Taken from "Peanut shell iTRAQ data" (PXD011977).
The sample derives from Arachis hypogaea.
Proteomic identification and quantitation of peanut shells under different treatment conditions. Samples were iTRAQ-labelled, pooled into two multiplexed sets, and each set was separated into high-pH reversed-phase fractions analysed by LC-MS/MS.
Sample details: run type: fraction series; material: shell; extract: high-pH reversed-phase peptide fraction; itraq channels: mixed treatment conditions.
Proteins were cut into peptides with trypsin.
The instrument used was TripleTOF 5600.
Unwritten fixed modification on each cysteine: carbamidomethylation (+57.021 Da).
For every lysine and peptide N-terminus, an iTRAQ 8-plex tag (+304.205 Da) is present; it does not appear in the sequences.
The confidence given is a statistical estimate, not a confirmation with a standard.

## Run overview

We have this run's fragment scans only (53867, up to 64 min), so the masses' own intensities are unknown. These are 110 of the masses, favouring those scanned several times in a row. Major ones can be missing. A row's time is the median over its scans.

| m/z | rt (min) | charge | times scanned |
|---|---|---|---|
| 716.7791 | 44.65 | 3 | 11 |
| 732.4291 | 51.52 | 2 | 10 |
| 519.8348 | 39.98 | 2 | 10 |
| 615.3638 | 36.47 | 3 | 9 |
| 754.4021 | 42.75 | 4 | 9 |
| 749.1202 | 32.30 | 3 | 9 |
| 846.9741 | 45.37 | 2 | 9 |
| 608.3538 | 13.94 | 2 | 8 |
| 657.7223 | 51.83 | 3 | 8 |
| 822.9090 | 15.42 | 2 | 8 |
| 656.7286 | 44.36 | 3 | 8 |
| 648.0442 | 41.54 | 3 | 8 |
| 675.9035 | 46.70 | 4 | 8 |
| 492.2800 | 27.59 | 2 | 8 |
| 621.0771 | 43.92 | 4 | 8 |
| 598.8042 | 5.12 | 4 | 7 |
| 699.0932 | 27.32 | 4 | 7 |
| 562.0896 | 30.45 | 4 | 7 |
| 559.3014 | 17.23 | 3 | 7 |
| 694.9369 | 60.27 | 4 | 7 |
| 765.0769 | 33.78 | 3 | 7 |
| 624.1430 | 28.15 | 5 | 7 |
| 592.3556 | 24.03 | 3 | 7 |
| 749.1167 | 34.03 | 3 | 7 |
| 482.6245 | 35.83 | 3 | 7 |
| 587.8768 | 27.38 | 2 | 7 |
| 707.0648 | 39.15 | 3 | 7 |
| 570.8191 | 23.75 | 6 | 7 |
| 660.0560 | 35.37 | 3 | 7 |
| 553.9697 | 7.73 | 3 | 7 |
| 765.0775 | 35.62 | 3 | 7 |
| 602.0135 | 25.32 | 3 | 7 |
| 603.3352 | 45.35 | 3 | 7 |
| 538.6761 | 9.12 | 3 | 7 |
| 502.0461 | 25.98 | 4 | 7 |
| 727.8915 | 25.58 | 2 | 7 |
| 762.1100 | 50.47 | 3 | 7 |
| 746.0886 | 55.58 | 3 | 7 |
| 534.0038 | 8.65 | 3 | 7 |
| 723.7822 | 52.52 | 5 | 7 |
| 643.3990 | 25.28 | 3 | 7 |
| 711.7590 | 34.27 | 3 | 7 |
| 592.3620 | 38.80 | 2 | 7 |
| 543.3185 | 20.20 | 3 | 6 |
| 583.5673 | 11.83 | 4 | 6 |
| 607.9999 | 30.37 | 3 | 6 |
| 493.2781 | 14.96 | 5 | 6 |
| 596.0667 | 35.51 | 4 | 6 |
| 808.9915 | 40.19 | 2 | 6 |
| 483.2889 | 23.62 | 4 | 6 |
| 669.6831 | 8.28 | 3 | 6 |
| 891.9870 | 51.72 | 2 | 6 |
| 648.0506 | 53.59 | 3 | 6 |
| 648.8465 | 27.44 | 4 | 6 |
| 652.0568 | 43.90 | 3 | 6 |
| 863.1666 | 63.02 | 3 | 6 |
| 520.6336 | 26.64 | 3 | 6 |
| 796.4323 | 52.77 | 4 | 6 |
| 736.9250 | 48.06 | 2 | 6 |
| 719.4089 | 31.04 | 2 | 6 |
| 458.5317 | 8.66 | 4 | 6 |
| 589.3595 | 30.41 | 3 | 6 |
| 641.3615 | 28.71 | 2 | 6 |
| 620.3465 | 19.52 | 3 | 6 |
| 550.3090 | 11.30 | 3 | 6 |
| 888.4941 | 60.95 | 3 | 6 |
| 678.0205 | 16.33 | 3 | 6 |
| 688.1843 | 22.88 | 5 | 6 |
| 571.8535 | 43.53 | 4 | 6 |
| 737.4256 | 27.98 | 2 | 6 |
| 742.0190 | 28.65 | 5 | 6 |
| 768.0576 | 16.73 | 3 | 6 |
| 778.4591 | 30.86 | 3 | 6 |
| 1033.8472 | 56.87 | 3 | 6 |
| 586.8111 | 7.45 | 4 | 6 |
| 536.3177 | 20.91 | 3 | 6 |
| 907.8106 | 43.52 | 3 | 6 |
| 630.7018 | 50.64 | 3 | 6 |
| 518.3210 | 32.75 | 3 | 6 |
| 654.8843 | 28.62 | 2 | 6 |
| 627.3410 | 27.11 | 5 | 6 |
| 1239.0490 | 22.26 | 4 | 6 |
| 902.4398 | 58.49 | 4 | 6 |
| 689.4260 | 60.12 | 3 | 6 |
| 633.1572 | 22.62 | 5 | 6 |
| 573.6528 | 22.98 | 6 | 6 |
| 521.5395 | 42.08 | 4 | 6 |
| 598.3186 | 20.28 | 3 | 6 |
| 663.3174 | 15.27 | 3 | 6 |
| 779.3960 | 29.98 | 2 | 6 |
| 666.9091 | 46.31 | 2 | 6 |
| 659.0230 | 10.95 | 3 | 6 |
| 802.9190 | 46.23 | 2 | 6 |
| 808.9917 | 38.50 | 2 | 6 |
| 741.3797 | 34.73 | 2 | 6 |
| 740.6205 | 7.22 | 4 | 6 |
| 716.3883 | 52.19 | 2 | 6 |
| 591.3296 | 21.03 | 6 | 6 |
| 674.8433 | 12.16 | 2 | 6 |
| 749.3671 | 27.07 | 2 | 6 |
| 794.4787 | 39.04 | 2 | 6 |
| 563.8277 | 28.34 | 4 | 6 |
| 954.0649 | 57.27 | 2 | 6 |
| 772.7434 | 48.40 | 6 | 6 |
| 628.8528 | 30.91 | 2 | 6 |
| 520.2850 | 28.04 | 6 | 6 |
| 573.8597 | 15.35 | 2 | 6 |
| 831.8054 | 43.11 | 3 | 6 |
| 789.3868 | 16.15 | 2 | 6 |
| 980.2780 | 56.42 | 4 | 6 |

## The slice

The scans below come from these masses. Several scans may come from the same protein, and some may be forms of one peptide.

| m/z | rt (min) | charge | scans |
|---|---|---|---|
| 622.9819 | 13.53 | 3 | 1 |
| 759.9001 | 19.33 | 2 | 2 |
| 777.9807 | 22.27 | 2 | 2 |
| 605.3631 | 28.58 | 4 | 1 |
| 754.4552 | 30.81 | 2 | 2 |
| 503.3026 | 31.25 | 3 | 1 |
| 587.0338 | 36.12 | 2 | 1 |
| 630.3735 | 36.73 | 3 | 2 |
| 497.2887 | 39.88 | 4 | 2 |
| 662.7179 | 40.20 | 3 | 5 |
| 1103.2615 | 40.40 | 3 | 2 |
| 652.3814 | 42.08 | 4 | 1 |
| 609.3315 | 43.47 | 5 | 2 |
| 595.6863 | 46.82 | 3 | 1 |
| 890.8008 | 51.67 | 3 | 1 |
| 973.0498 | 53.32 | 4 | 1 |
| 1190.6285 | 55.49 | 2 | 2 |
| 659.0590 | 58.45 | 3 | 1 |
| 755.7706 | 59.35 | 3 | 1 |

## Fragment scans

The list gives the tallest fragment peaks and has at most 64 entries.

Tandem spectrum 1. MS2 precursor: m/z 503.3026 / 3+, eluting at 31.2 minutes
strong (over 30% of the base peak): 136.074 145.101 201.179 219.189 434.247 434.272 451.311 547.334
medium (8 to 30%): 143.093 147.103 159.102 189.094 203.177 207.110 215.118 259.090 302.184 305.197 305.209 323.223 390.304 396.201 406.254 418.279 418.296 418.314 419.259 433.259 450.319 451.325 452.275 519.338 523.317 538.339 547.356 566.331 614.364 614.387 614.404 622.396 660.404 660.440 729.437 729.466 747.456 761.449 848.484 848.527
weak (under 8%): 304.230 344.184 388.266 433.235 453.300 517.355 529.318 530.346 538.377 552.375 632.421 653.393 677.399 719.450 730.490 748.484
Candidates: {"ELLSFYK": "firm, 99%"}
Protein: Elongation factor Tu (Ahy_B06g080075, A0A444YGW9)
Fragment matches:
y1+ 451.325
y2+ 614.387
y3+ 761.449
y4+ 848.484
b1+ 434.247
b2+ 547.334
b4+ 747.456
b2-H2O+ 529.318
b4-H2O+ 729.437
a1+ 406.254
a2+ 519.338
a3+ 632.421
imm. Y 136.074

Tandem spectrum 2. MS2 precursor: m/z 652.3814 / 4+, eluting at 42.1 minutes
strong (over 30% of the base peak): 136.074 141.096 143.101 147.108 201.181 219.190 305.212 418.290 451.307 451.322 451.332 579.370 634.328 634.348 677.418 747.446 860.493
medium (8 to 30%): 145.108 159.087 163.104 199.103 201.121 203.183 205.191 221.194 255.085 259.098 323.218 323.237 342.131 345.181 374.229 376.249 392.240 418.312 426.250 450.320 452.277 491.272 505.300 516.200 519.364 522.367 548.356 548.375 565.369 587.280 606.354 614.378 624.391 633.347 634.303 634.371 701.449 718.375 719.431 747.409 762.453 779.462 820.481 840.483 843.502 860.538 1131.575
Candidates: {"AEELLAQFAGKYPEK": "firm, 99%"}
Protein: Signal recognition particle subunit SRP72 (Ahy_B03g061843, A0A444ZS70)
Fragment matches:
y1+ 451.322
y3+ 677.418
y4+ 840.483
b1+ 376.249
b2+ 505.300
b3+ 634.328
b4+ 747.409
b5+ 860.493
imm. Y 136.074
cleaved tag 305.212

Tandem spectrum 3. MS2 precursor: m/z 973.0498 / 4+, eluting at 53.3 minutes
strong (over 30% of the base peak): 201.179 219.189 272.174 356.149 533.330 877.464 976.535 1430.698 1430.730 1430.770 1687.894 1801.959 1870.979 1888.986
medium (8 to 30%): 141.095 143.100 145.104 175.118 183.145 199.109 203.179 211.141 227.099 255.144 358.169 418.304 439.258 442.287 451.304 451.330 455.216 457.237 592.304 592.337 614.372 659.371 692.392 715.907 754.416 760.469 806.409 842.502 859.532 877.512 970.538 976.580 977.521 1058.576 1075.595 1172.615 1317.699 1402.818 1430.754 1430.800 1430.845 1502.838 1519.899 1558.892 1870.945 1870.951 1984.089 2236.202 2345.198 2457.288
Candidates: {"LDPLENTKPSDSNFSIPIIDLQDIYK selected as M+1": "tentative, 50%", "LDPLENTKPSDSN[Deamidated]FSIPIIDLQDIYK": "speculative, 5%"}
Either deamidation, or the instrument picked a heavier isotope.
Protein: Fe2OG dioxygenase domain-containing protein (Ahy_A05g022030, A0A445CZE5), if the peptide is right
Fragment matches, assuming the first:
y1+ 451.330
y2+ 614.372
y4+ 842.502
y5+ 970.538
b1+ 418.304
b2+ 533.330
b8+ 1519.899
b8++ 760.469
b8-NH3+ 1502.838
b11-NH3+ 1801.959
b12-NH3+ 1888.986
b15-H2O+ 2236.202

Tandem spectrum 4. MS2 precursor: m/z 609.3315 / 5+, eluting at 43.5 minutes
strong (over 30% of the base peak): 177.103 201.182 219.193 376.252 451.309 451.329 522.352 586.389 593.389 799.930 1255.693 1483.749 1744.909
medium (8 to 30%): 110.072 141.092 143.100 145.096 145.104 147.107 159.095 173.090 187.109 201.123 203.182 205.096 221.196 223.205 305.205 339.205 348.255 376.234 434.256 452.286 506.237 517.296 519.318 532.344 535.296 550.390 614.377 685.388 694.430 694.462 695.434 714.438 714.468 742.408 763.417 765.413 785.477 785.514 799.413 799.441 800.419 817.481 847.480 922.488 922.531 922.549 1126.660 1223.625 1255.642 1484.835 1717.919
Candidates: {"APIQAHFGELDNFVGFSDVTAAK": "firm, 99%"}
Protein: Dienelactone hydrolase domain-containing protein (Ahy_B03g067178, A0A445A5Z7)
Fragment matches:
y2+ 522.352
y3+ 593.389
y4+ 694.430
b1+ 376.252
b3+ 586.389
b4+ 714.438
b5+ 785.477
b6+ 922.549
b9+ 1255.693
b11++ 742.408
b12++ 799.413
b13+ 1744.909
b14++ 922.488
y4-NH3++ 339.205
a1+ 348.255
imm. H 110.072

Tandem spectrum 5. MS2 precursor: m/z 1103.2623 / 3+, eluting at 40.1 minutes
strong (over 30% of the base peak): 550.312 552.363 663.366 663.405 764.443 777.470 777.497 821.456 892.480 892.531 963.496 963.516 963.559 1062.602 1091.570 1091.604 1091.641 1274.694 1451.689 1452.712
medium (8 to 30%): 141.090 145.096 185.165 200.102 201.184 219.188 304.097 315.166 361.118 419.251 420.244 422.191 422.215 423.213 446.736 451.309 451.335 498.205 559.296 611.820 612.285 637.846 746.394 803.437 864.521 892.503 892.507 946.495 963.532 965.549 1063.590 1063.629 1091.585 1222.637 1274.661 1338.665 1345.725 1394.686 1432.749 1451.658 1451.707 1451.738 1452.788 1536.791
Candidates: {"NMITGAAQMDGGILVVSAPDGPMPQTK": "firm, 99%"}
Protein: Elongation factor Tu (Ahy_B06g080075, A0A444YGW9)
Fragment matches:
y2+ 552.363
y4+ 777.470
y7+ 1062.602
y9+ 1274.661
y9++ 637.846
y10+ 1345.725
y11+ 1432.749
b1+ 419.251
b4+ 764.443
b5+ 821.456
b6+ 892.480
b7+ 963.516
b8+ 1091.585
b9+ 1222.637
b11+ 1394.686
b12+ 1451.689
y3-NH3+ 663.405
b5-H2O+ 803.437
b7-NH3+ 946.495
a8+ 1063.590
internal-GAA 200.102
internal-MDG 304.097
internal-MDGG 361.118
internal-PDGPM 498.205

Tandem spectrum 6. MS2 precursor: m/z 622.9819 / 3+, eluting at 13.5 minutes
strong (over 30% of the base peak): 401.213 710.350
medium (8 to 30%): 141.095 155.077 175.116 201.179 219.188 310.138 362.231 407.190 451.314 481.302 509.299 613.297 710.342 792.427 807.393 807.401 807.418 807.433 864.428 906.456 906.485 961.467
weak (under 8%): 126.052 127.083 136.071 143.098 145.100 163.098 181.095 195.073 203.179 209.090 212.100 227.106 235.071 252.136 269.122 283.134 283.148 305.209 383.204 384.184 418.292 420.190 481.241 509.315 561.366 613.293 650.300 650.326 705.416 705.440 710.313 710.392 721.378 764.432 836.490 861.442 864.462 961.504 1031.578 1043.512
Candidates: {"GFDPANPGPPPDPER": "firm, 99%"}
Protein: Signal recognition particle subunit SRP72 (Ahy_B03g061843, A0A444ZS70)
Fragment matches:
y1+ 175.116
y3+ 401.213
y5+ 613.293
y6+ 710.350
y7+ 807.401
y8+ 864.428
y9+ 961.467
y9++ 481.241
b1+ 362.231
b2+ 509.299
b4+ 721.378
b5+ 792.427
b6+ 906.456
y3-H2O+ 383.204
y3-NH3+ 384.184
y12-H2O++ 613.297
b8-NH3+ 1043.512
a2+ 481.302
internal-NP 212.100
internal-NPG 269.122
internal-PPD 310.138
internal-PPPD 407.190
cleaved tag 305.209

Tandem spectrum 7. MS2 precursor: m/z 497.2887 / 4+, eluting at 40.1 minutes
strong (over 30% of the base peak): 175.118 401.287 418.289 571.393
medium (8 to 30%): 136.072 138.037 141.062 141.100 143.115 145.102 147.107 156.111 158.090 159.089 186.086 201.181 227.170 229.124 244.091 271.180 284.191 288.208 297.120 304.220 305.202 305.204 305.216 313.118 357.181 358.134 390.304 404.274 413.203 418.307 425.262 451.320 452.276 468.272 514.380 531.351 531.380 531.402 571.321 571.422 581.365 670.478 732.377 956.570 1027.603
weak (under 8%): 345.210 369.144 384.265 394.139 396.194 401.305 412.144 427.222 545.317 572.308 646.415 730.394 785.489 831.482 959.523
Candidates: {"ILDQGQAGDNVGLLLR": "firm, 99%"}
Protein: Elongation factor Tu (Ahy_B06g080075, A0A444YGW9)
Fragment matches:
y1+ 175.118
y2+ 288.208
y3+ 401.287
y4+ 514.380
y5+ 571.393
y9+ 956.570
y10+ 1027.603
b1+ 418.289
b2+ 531.380
b3+ 646.415
b5+ 831.482
y1-NH3+ 158.090
y2-NH3+ 271.180
y3-NH3+ 384.265
a1+ 390.304
internal-QG 186.086
internal-DQ 244.091
internal-AGDN 358.134

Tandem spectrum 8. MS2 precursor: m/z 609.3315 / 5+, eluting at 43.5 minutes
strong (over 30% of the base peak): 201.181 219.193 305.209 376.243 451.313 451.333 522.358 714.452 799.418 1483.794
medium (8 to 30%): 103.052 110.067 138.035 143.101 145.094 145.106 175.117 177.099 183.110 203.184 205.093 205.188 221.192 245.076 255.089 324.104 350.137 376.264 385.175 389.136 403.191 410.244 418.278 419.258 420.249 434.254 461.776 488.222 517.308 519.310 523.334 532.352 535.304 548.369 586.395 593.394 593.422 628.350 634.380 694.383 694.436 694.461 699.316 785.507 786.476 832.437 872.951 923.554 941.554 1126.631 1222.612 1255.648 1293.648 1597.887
The same precursor as scan 4 and at about the same time. The peaks in common include scan 4's b1+, b3+, b4+, b12++, y2+, y3+ and y4+.
Candidates: {"APIQAHFGELDNFVGFSDVTAAK": "firm, 99%"}
Protein: Dienelactone hydrolase domain-containing protein (Ahy_B03g067178, A0A445A5Z7)
Fragment matches:
y1+ 451.313
y2+ 522.358
y3+ 593.394
y4+ 694.436
b1+ 376.243
b3+ 586.395
b4+ 714.452
b6++ 461.776
b7++ 535.304
b8+ 1126.631
b9++ 628.350
b11+ 1483.794
b12++ 799.418
b13++ 872.951
internal-FSD 350.137

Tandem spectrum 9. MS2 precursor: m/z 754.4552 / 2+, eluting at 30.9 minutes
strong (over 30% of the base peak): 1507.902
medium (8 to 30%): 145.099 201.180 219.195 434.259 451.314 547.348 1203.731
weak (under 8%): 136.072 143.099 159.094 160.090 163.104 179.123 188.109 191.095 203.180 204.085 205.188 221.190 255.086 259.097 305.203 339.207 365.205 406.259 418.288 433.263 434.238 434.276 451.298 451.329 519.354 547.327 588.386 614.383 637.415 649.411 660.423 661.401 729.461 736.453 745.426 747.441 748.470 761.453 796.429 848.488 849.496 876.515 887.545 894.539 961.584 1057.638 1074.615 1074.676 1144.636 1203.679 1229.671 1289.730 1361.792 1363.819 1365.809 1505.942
Same neutral mass as scan 1, at another charge and at about the same time. Recurring here: scan 1's b4+, y1+, y2+, y3+ and y4+.
Candidates: {"ELLSFYK": "firm, 99%"}
Protein: Elongation factor Tu (Ahy_B06g080075, A0A444YGW9)
Fragment matches:
y1+ 451.314
y2+ 614.383
y3+ 761.453
y4+ 848.488
y5+ 961.584
y6+ 1074.676
b1+ 434.259
b2+ 547.348
b3+ 660.423
b4+ 747.441
b5+ 894.539
y6-NH3+ 1057.638
b4-H2O+ 729.461
b5-H2O+ 876.515
a1+ 406.259
a2+ 519.354
prec+ 1507.902

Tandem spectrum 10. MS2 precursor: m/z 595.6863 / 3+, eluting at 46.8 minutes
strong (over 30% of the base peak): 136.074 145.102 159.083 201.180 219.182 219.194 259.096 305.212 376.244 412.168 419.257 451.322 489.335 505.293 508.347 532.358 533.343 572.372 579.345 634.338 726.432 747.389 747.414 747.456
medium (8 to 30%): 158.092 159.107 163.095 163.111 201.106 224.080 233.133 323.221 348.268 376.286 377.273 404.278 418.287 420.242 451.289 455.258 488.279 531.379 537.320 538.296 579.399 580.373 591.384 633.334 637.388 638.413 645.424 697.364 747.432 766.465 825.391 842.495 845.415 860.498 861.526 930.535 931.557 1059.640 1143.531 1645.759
Compared with scan 2, the neutral mass is about 821.46 Da lighter. Recurring here: scan 2's b1+, b2+, b3+, b4+, b5+ and y1+.
Candidates: {"AEELLAQFAGK": "firm, 99%"}
Protein: Signal recognition particle subunit SRP72 (Ahy_B03g061843, A0A444ZS70)
Fragment matches:
y1+ 451.322
y2+ 508.347
y4+ 726.432
b1+ 376.244
b2+ 505.293
b3+ 634.338
b4+ 747.414
b5+ 860.498
b6+ 931.557
b5-H2O+ 842.495
cleaved tag 305.212

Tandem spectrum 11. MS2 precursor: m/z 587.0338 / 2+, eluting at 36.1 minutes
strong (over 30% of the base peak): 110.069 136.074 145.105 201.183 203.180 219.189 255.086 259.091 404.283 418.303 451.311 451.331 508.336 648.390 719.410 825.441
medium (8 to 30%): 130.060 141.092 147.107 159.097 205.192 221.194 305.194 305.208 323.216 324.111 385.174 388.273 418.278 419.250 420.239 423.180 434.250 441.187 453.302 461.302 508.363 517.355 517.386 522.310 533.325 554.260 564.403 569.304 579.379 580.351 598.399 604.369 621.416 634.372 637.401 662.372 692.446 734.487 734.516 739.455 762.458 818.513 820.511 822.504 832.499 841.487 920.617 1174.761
Candidates: no confident match

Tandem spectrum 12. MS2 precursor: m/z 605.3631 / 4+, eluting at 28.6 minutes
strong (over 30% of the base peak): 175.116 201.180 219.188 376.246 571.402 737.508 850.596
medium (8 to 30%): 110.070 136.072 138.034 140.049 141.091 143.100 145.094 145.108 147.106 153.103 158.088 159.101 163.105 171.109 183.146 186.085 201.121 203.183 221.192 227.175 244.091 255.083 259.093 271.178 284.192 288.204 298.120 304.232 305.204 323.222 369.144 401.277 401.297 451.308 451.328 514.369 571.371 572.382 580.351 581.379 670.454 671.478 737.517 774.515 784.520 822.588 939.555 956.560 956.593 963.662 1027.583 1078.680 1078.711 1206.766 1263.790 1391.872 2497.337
Compared with scan 7, the neutral mass is about 432.30 Da heavier. Recurring here: that scan's y1+, y2+, y4+, y5+, y9+ and y10+. Shifted by that mass: scan 7's b1+ to 850.596 (b2+ here), b3+ to 1078.711 (b4+ here), b5+ to 1263.790 (b6+ here).
Candidates: {"KILDQGQAGDNVGLLLR": "firm, 99%"}
Protein: Elongation factor Tu (Ahy_B06g080075, A0A444YGW9)
Fragment matches:
y1+ 175.116
y2+ 288.204
y4+ 514.369
y5+ 571.402
y6+ 670.454
y9+ 956.560
y10+ 1027.583
b1+ 737.517
b2+ 850.596
b4+ 1078.711
b5+ 1206.766
b6+ 1263.790
b7+ 1391.872
y2-NH3+ 271.178
a2+ 822.588

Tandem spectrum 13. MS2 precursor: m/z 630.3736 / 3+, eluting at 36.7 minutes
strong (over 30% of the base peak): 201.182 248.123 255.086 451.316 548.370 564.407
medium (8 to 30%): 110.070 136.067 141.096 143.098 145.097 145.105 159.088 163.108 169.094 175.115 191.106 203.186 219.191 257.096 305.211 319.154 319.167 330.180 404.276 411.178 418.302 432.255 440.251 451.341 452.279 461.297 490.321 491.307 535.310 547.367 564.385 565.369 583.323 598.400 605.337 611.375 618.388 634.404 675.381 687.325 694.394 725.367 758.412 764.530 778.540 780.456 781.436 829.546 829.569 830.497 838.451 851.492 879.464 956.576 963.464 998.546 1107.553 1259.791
Candidates: {"VMASEGFVTVLK": "good, 90%"}
Protein: Uncharacterized protein (Ahy_A10g047501, A0A445B2U1)
Fragment matches:
y1+ 451.316
y2+ 564.407
y4+ 764.530
b1+ 404.276
b6+ 879.464
y2-NH3+ 547.367
b4-H2O+ 675.381

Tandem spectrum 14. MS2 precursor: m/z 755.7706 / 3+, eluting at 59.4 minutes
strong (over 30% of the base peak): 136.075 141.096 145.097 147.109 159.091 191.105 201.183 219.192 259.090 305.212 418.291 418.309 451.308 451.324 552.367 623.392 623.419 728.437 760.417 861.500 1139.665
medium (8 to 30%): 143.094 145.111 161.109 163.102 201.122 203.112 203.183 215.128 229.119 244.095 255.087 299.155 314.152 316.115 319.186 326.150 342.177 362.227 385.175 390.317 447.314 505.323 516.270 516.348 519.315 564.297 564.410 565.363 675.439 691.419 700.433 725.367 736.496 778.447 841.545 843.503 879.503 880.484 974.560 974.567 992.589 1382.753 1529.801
Candidates: {"LSWSTLFENFLATK": "firm, 99%"}
Protein: 2-oxoglutarate dehydrogenase, mitochondrial (Ahy_B09g099598, A0A444XV77)
Fragment matches:
y1+ 451.324
y2+ 552.367
y3+ 623.392
y4+ 736.496
b1+ 418.291
b2+ 505.323
b3+ 691.419
b4+ 778.447
b5+ 879.503
b6+ 992.589
b7+ 1139.665
b9+ 1382.753
b10+ 1529.801
b4-H2O+ 760.417
b5-H2O+ 861.500
b6-H2O+ 974.560
imm. W 159.091

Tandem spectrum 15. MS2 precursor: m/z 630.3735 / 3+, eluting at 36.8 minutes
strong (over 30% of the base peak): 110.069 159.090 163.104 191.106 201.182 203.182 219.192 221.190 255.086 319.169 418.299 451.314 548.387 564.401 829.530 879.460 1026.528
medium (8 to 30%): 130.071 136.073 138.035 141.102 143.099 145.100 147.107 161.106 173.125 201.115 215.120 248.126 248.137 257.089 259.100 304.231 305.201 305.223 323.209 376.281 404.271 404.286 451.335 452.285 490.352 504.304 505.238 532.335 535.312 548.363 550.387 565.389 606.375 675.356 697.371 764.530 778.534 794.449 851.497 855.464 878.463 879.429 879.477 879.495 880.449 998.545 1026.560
The same precursor as scan 13 and at about the same time. The peaks in common include scan 13's b1+, b6+, y1+, y2+ and y4+.
Candidates: {"VMASEGFVTVLK": "firm, 99%"}
Protein: Uncharacterized protein (Ahy_A10g047501, A0A445B2U1)
Fragment matches:
y1+ 451.314
y2+ 564.401
y4+ 764.530
b1+ 404.286
b2+ 535.312
b6+ 879.460
b7+ 1026.528
a1+ 376.281

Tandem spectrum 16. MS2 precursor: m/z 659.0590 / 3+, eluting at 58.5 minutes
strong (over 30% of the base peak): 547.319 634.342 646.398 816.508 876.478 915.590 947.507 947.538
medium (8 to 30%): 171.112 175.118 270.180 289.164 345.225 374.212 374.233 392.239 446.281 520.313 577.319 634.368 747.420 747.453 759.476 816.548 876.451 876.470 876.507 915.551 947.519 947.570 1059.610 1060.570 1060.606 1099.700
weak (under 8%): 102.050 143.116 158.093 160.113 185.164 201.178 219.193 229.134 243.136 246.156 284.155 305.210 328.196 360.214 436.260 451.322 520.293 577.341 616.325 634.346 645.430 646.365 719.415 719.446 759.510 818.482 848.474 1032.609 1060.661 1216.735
Candidates: {"SQGGIEALVGLVTTVAR": "firm, 99%"}
Protein: Signal recognition particle subunit SRP72 (Ahy_B03g061843, A0A444ZS70)
Fragment matches:
y1+ 175.118
y2+ 246.156
y3+ 345.225
y4+ 446.281
y5+ 547.319
y6+ 646.398
y7+ 759.476
y8+ 816.508
y9+ 915.551
y11+ 1099.700
b1+ 392.239
b2+ 520.313
b3+ 577.319
b4+ 634.346
b5+ 747.420
b6+ 876.470
b7+ 947.507
b8+ 1060.606
y1-NH3+ 158.093
y2-NH3+ 229.134
y3-NH3+ 328.196
y15-H2O++ 719.415
b4-H2O+ 616.325
a6+ 848.474
internal-GI 171.112
internal-IE 243.136
internal-LVG 270.180
cleaved tag 305.210

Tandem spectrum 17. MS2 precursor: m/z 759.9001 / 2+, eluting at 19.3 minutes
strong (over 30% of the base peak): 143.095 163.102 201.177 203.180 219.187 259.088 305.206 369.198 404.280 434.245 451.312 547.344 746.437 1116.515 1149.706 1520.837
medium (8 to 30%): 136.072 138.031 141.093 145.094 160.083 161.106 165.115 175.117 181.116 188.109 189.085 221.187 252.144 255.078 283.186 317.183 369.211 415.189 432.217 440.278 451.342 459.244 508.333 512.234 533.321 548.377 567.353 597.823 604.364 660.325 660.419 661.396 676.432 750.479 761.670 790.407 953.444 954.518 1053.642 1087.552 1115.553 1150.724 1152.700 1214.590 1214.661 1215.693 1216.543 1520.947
Candidates: {"VYYELDEQR": "good, 90%"}
Protein: 2-oxoglutarate dehydrogenase, mitochondrial (Ahy_B09g099598, A0A444XV77)
Fragment matches:
y1+ 175.117
y3+ 432.217
y5+ 660.325
b1+ 404.280
b6+ 1087.552
y3-NH3+ 415.189
b5-H2O+ 954.518
imm. Y 136.072

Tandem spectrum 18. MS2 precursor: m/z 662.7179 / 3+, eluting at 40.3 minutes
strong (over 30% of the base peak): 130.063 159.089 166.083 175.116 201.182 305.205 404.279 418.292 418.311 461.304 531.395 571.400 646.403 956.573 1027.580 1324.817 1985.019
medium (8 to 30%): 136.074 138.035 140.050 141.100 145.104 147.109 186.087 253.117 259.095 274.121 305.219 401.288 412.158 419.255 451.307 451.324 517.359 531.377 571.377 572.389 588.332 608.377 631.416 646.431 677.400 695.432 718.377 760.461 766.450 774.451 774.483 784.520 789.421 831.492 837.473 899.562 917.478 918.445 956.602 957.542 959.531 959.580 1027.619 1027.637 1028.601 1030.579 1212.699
The same neutral mass as scan 7, in a different charge state and at about the same time. The peaks in common include scan 7's b1+, b2+, b3+, b5+, y1+, y3+, y5+ and y10+.
Candidates: {"ILDQGQAGDNVGLLLR": "firm, 99%"}
Protein: Elongation factor Tu (Ahy_B06g080075, A0A444YGW9)
Fragment matches:
y1+ 175.116
y3+ 401.288
y5+ 571.400
y10+ 1027.580
b1+ 418.292
b2+ 531.377
b3+ 646.403
b4+ 774.451
b5+ 831.492
b6+ 959.531
b7+ 1030.579

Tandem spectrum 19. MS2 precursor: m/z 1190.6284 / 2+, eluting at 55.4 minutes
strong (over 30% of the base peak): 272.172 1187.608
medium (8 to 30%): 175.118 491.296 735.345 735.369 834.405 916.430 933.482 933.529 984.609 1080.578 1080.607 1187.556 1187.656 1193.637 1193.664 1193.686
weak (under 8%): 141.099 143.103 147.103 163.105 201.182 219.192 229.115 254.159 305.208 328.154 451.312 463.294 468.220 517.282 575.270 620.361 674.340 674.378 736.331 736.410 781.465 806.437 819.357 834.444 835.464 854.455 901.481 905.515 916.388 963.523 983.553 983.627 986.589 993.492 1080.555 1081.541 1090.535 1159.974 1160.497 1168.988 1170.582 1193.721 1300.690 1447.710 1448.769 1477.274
Candidates: {"WEDVVFIPPGFDVSTDPR": "firm, 99%"}
Protein: Protein TIC 22-like, chloroplastic (Ahy_B03g068746, A0A445AAP5)
Fragment matches:
y1+ 175.118
y2+ 272.172
y5+ 575.270
y6+ 674.340
y10+ 1090.535
y11+ 1187.556
y13+ 1447.710
b1+ 491.296
b3+ 735.369
b4+ 834.444
b5+ 933.482
b6+ 1080.578
b7+ 1193.664
y2-H2O+ 254.159
a1+ 463.294
a4+ 806.437

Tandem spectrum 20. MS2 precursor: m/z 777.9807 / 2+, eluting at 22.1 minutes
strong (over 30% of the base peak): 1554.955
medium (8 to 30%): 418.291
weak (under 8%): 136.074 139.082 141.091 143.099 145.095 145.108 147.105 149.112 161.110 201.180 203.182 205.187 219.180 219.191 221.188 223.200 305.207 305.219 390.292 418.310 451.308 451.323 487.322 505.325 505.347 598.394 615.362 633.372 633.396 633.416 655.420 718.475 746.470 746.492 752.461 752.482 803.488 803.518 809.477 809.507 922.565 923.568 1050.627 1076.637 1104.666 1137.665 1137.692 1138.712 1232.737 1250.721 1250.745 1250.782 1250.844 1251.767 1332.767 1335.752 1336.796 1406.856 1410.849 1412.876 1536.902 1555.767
Candidates: {"ISQLGPGFK": "firm, 99%"}
Protein: Dienelactone hydrolase domain-containing protein (Ahy_B03g067178, A0A445A5Z7)
Fragment matches:
y1+ 451.323
y2+ 598.394
y3+ 655.420
y4+ 752.461
y5+ 809.477
y6+ 922.565
y7+ 1050.627
y8+ 1137.665
b1+ 418.291
b2+ 505.325
b3+ 633.396
b4+ 746.470
b5+ 803.488
b2-H2O+ 487.322
a4+ 718.475
prec+ 1554.955

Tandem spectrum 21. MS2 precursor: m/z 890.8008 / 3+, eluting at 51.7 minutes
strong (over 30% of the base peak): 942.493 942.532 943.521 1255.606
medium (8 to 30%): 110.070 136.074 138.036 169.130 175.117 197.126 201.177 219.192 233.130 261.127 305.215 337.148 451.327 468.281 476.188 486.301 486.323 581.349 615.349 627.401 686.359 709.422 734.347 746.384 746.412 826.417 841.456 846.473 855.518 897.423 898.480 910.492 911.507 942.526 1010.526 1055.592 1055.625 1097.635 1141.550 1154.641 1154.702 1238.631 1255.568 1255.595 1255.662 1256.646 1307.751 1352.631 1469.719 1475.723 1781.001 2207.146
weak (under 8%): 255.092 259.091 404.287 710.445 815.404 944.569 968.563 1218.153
Candidates: {"YLQMADDNPYVIPVMEPTLR selected as M+1": "firm, 99%"}
Protein: 2-oxoglutarate dehydrogenase, mitochondrial (Ahy_B09g099598, A0A444XV77)
Fragment matches:
y1+ 175.117
y4+ 486.301
y5+ 615.349
y6+ 746.384
y8+ 942.493
y9+ 1055.592
y10+ 1154.641
b1+ 468.281
b2+ 581.349
b3+ 709.422
b5+ 911.507
b7+ 1141.550
b8+ 1255.595
b9+ 1352.631
imm. Y 136.074

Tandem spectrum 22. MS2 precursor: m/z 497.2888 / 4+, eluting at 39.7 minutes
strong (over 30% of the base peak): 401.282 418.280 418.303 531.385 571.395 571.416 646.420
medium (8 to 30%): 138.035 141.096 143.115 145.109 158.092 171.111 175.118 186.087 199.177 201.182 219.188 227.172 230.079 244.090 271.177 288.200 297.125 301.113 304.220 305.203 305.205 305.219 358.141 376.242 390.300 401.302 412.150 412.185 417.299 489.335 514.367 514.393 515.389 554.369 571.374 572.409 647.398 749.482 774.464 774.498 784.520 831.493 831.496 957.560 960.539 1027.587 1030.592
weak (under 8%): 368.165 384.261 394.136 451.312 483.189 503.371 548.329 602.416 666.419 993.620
Same precursor as scan 7 and at about the same time. The peaks in common include that scan's b3+, b5+, y1+, y2+, y3+, y4+, y5+ and y10+.
Candidates: {"ILDQGQAGDNVGLLLR": "firm, 99%"}
Protein: Elongation factor Tu (Ahy_B06g080075, A0A444YGW9)
Fragment matches:
y1+ 175.118
y2+ 288.200
y3+ 401.282
y4+ 514.367
y5+ 571.395
y10+ 1027.587
b1+ 418.303
b2+ 531.385
b3+ 646.420
b4+ 774.464
b5+ 831.493
b7+ 1030.592
y1-NH3+ 158.092
y2-NH3+ 271.177
y3-NH3+ 384.261
y5-NH3+ 554.369
a1+ 390.300
internal-GL 171.111
internal-QG 186.087
internal-DN 230.079
internal-DQG 301.113

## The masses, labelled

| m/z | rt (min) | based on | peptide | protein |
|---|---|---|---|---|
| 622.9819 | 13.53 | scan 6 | GFDPANPGPPPDPER | Signal recognition particle subunit SRP72 (A0A444ZS70) |
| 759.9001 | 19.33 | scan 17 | VYYELDEQR | 2-oxoglutarate dehydrogenase, mitochondrial (A0A444XV77) |
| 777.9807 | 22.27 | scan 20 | ISQLGPGFK | Dienelactone hydrolase domain-containing protein (A0A445A5Z7) |
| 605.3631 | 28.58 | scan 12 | KILDQGQAGDNVGLLLR | Elongation factor Tu (A0A444YGW9) |
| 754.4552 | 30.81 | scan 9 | ELLSFYK | Elongation factor Tu (A0A444YGW9) |
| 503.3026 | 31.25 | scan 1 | ELLSFYK | Elongation factor Tu (A0A444YGW9) |
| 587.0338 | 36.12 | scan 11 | unknown | - |
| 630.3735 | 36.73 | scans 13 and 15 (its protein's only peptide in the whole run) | VMASEGFVTVLK | Uncharacterized protein (A0A445B2U1) (rests on one peptide) |
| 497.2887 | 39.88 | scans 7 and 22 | ILDQGQAGDNVGLLLR | Elongation factor Tu (A0A444YGW9) |
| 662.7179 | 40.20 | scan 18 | ILDQGQAGDNVGLLLR | Elongation factor Tu (A0A444YGW9) |
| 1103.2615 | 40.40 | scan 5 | NMITGAAQMDGGILVVSAPDGPMPQTK | Elongation factor Tu (A0A444YGW9) |
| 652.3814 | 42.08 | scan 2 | AEELLAQFAGKYPEK | Signal recognition particle subunit SRP72 (A0A444ZS70) |
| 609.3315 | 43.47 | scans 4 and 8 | APIQAHFGELDNFVGFSDVTAAK | Dienelactone hydrolase domain-containing protein (A0A445A5Z7) |
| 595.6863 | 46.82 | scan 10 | AEELLAQFAGK | Signal recognition particle subunit SRP72 (A0A444ZS70) |
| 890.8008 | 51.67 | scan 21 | YLQMADDNPYVIPVMEPTLR selected as M+1 | 2-oxoglutarate dehydrogenase, mitochondrial (A0A444XV77) |
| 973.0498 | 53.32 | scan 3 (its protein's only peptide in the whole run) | LDPLENTKPSDSNFSIPIIDLQDIYK selected as M+1 (only a guess) | Fe2OG dioxygenase domain-containing protein (A0A445CZE5), if the peptide is right (rests on one peptide) |
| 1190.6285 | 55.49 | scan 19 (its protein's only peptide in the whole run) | WEDVVFIPPGFDVSTDPR | Protein TIC 22-like, chloroplastic (A0A445AAP5) (rests on one peptide) |
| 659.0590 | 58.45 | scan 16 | SQGGIEALVGLVTTVAR | Signal recognition particle subunit SRP72 (A0A444ZS70) |
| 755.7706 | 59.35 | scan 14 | LSWSTLFENFLATK | 2-oxoglutarate dehydrogenase, mitochondrial (A0A444XV77) |

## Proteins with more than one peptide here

- Scans 1, 5, 7, 9, 12, 18 and 22: 4 peptides of Elongation factor Tu (Ahy_B06g080075, A0A444YGW9). These scans cover residues 147-173, 212-218 and 324-340 of its 454 residues.
- Scans 2, 6, 10 and 16: 4 peptides of Signal recognition particle subunit SRP72 (Ahy_B03g061843, A0A444ZS70). These scans cover residues 370-384, 489-505 and 575-589 of its 664 residues.
- Scans 4, 8 and 20: 2 peptides of Dienelactone hydrolase domain-containing protein (Ahy_B03g067178, A0A445A5Z7). These scans cover residues 84-92 and 185-207 of its 273 residues.
- Scans 14, 17 and 21: 3 peptides of 2-oxoglutarate dehydrogenase, mitochondrial (Ahy_B09g099598, A0A444XV77). These scans cover residues 247-260, 787-806 and 905-913 of its 1024 residues.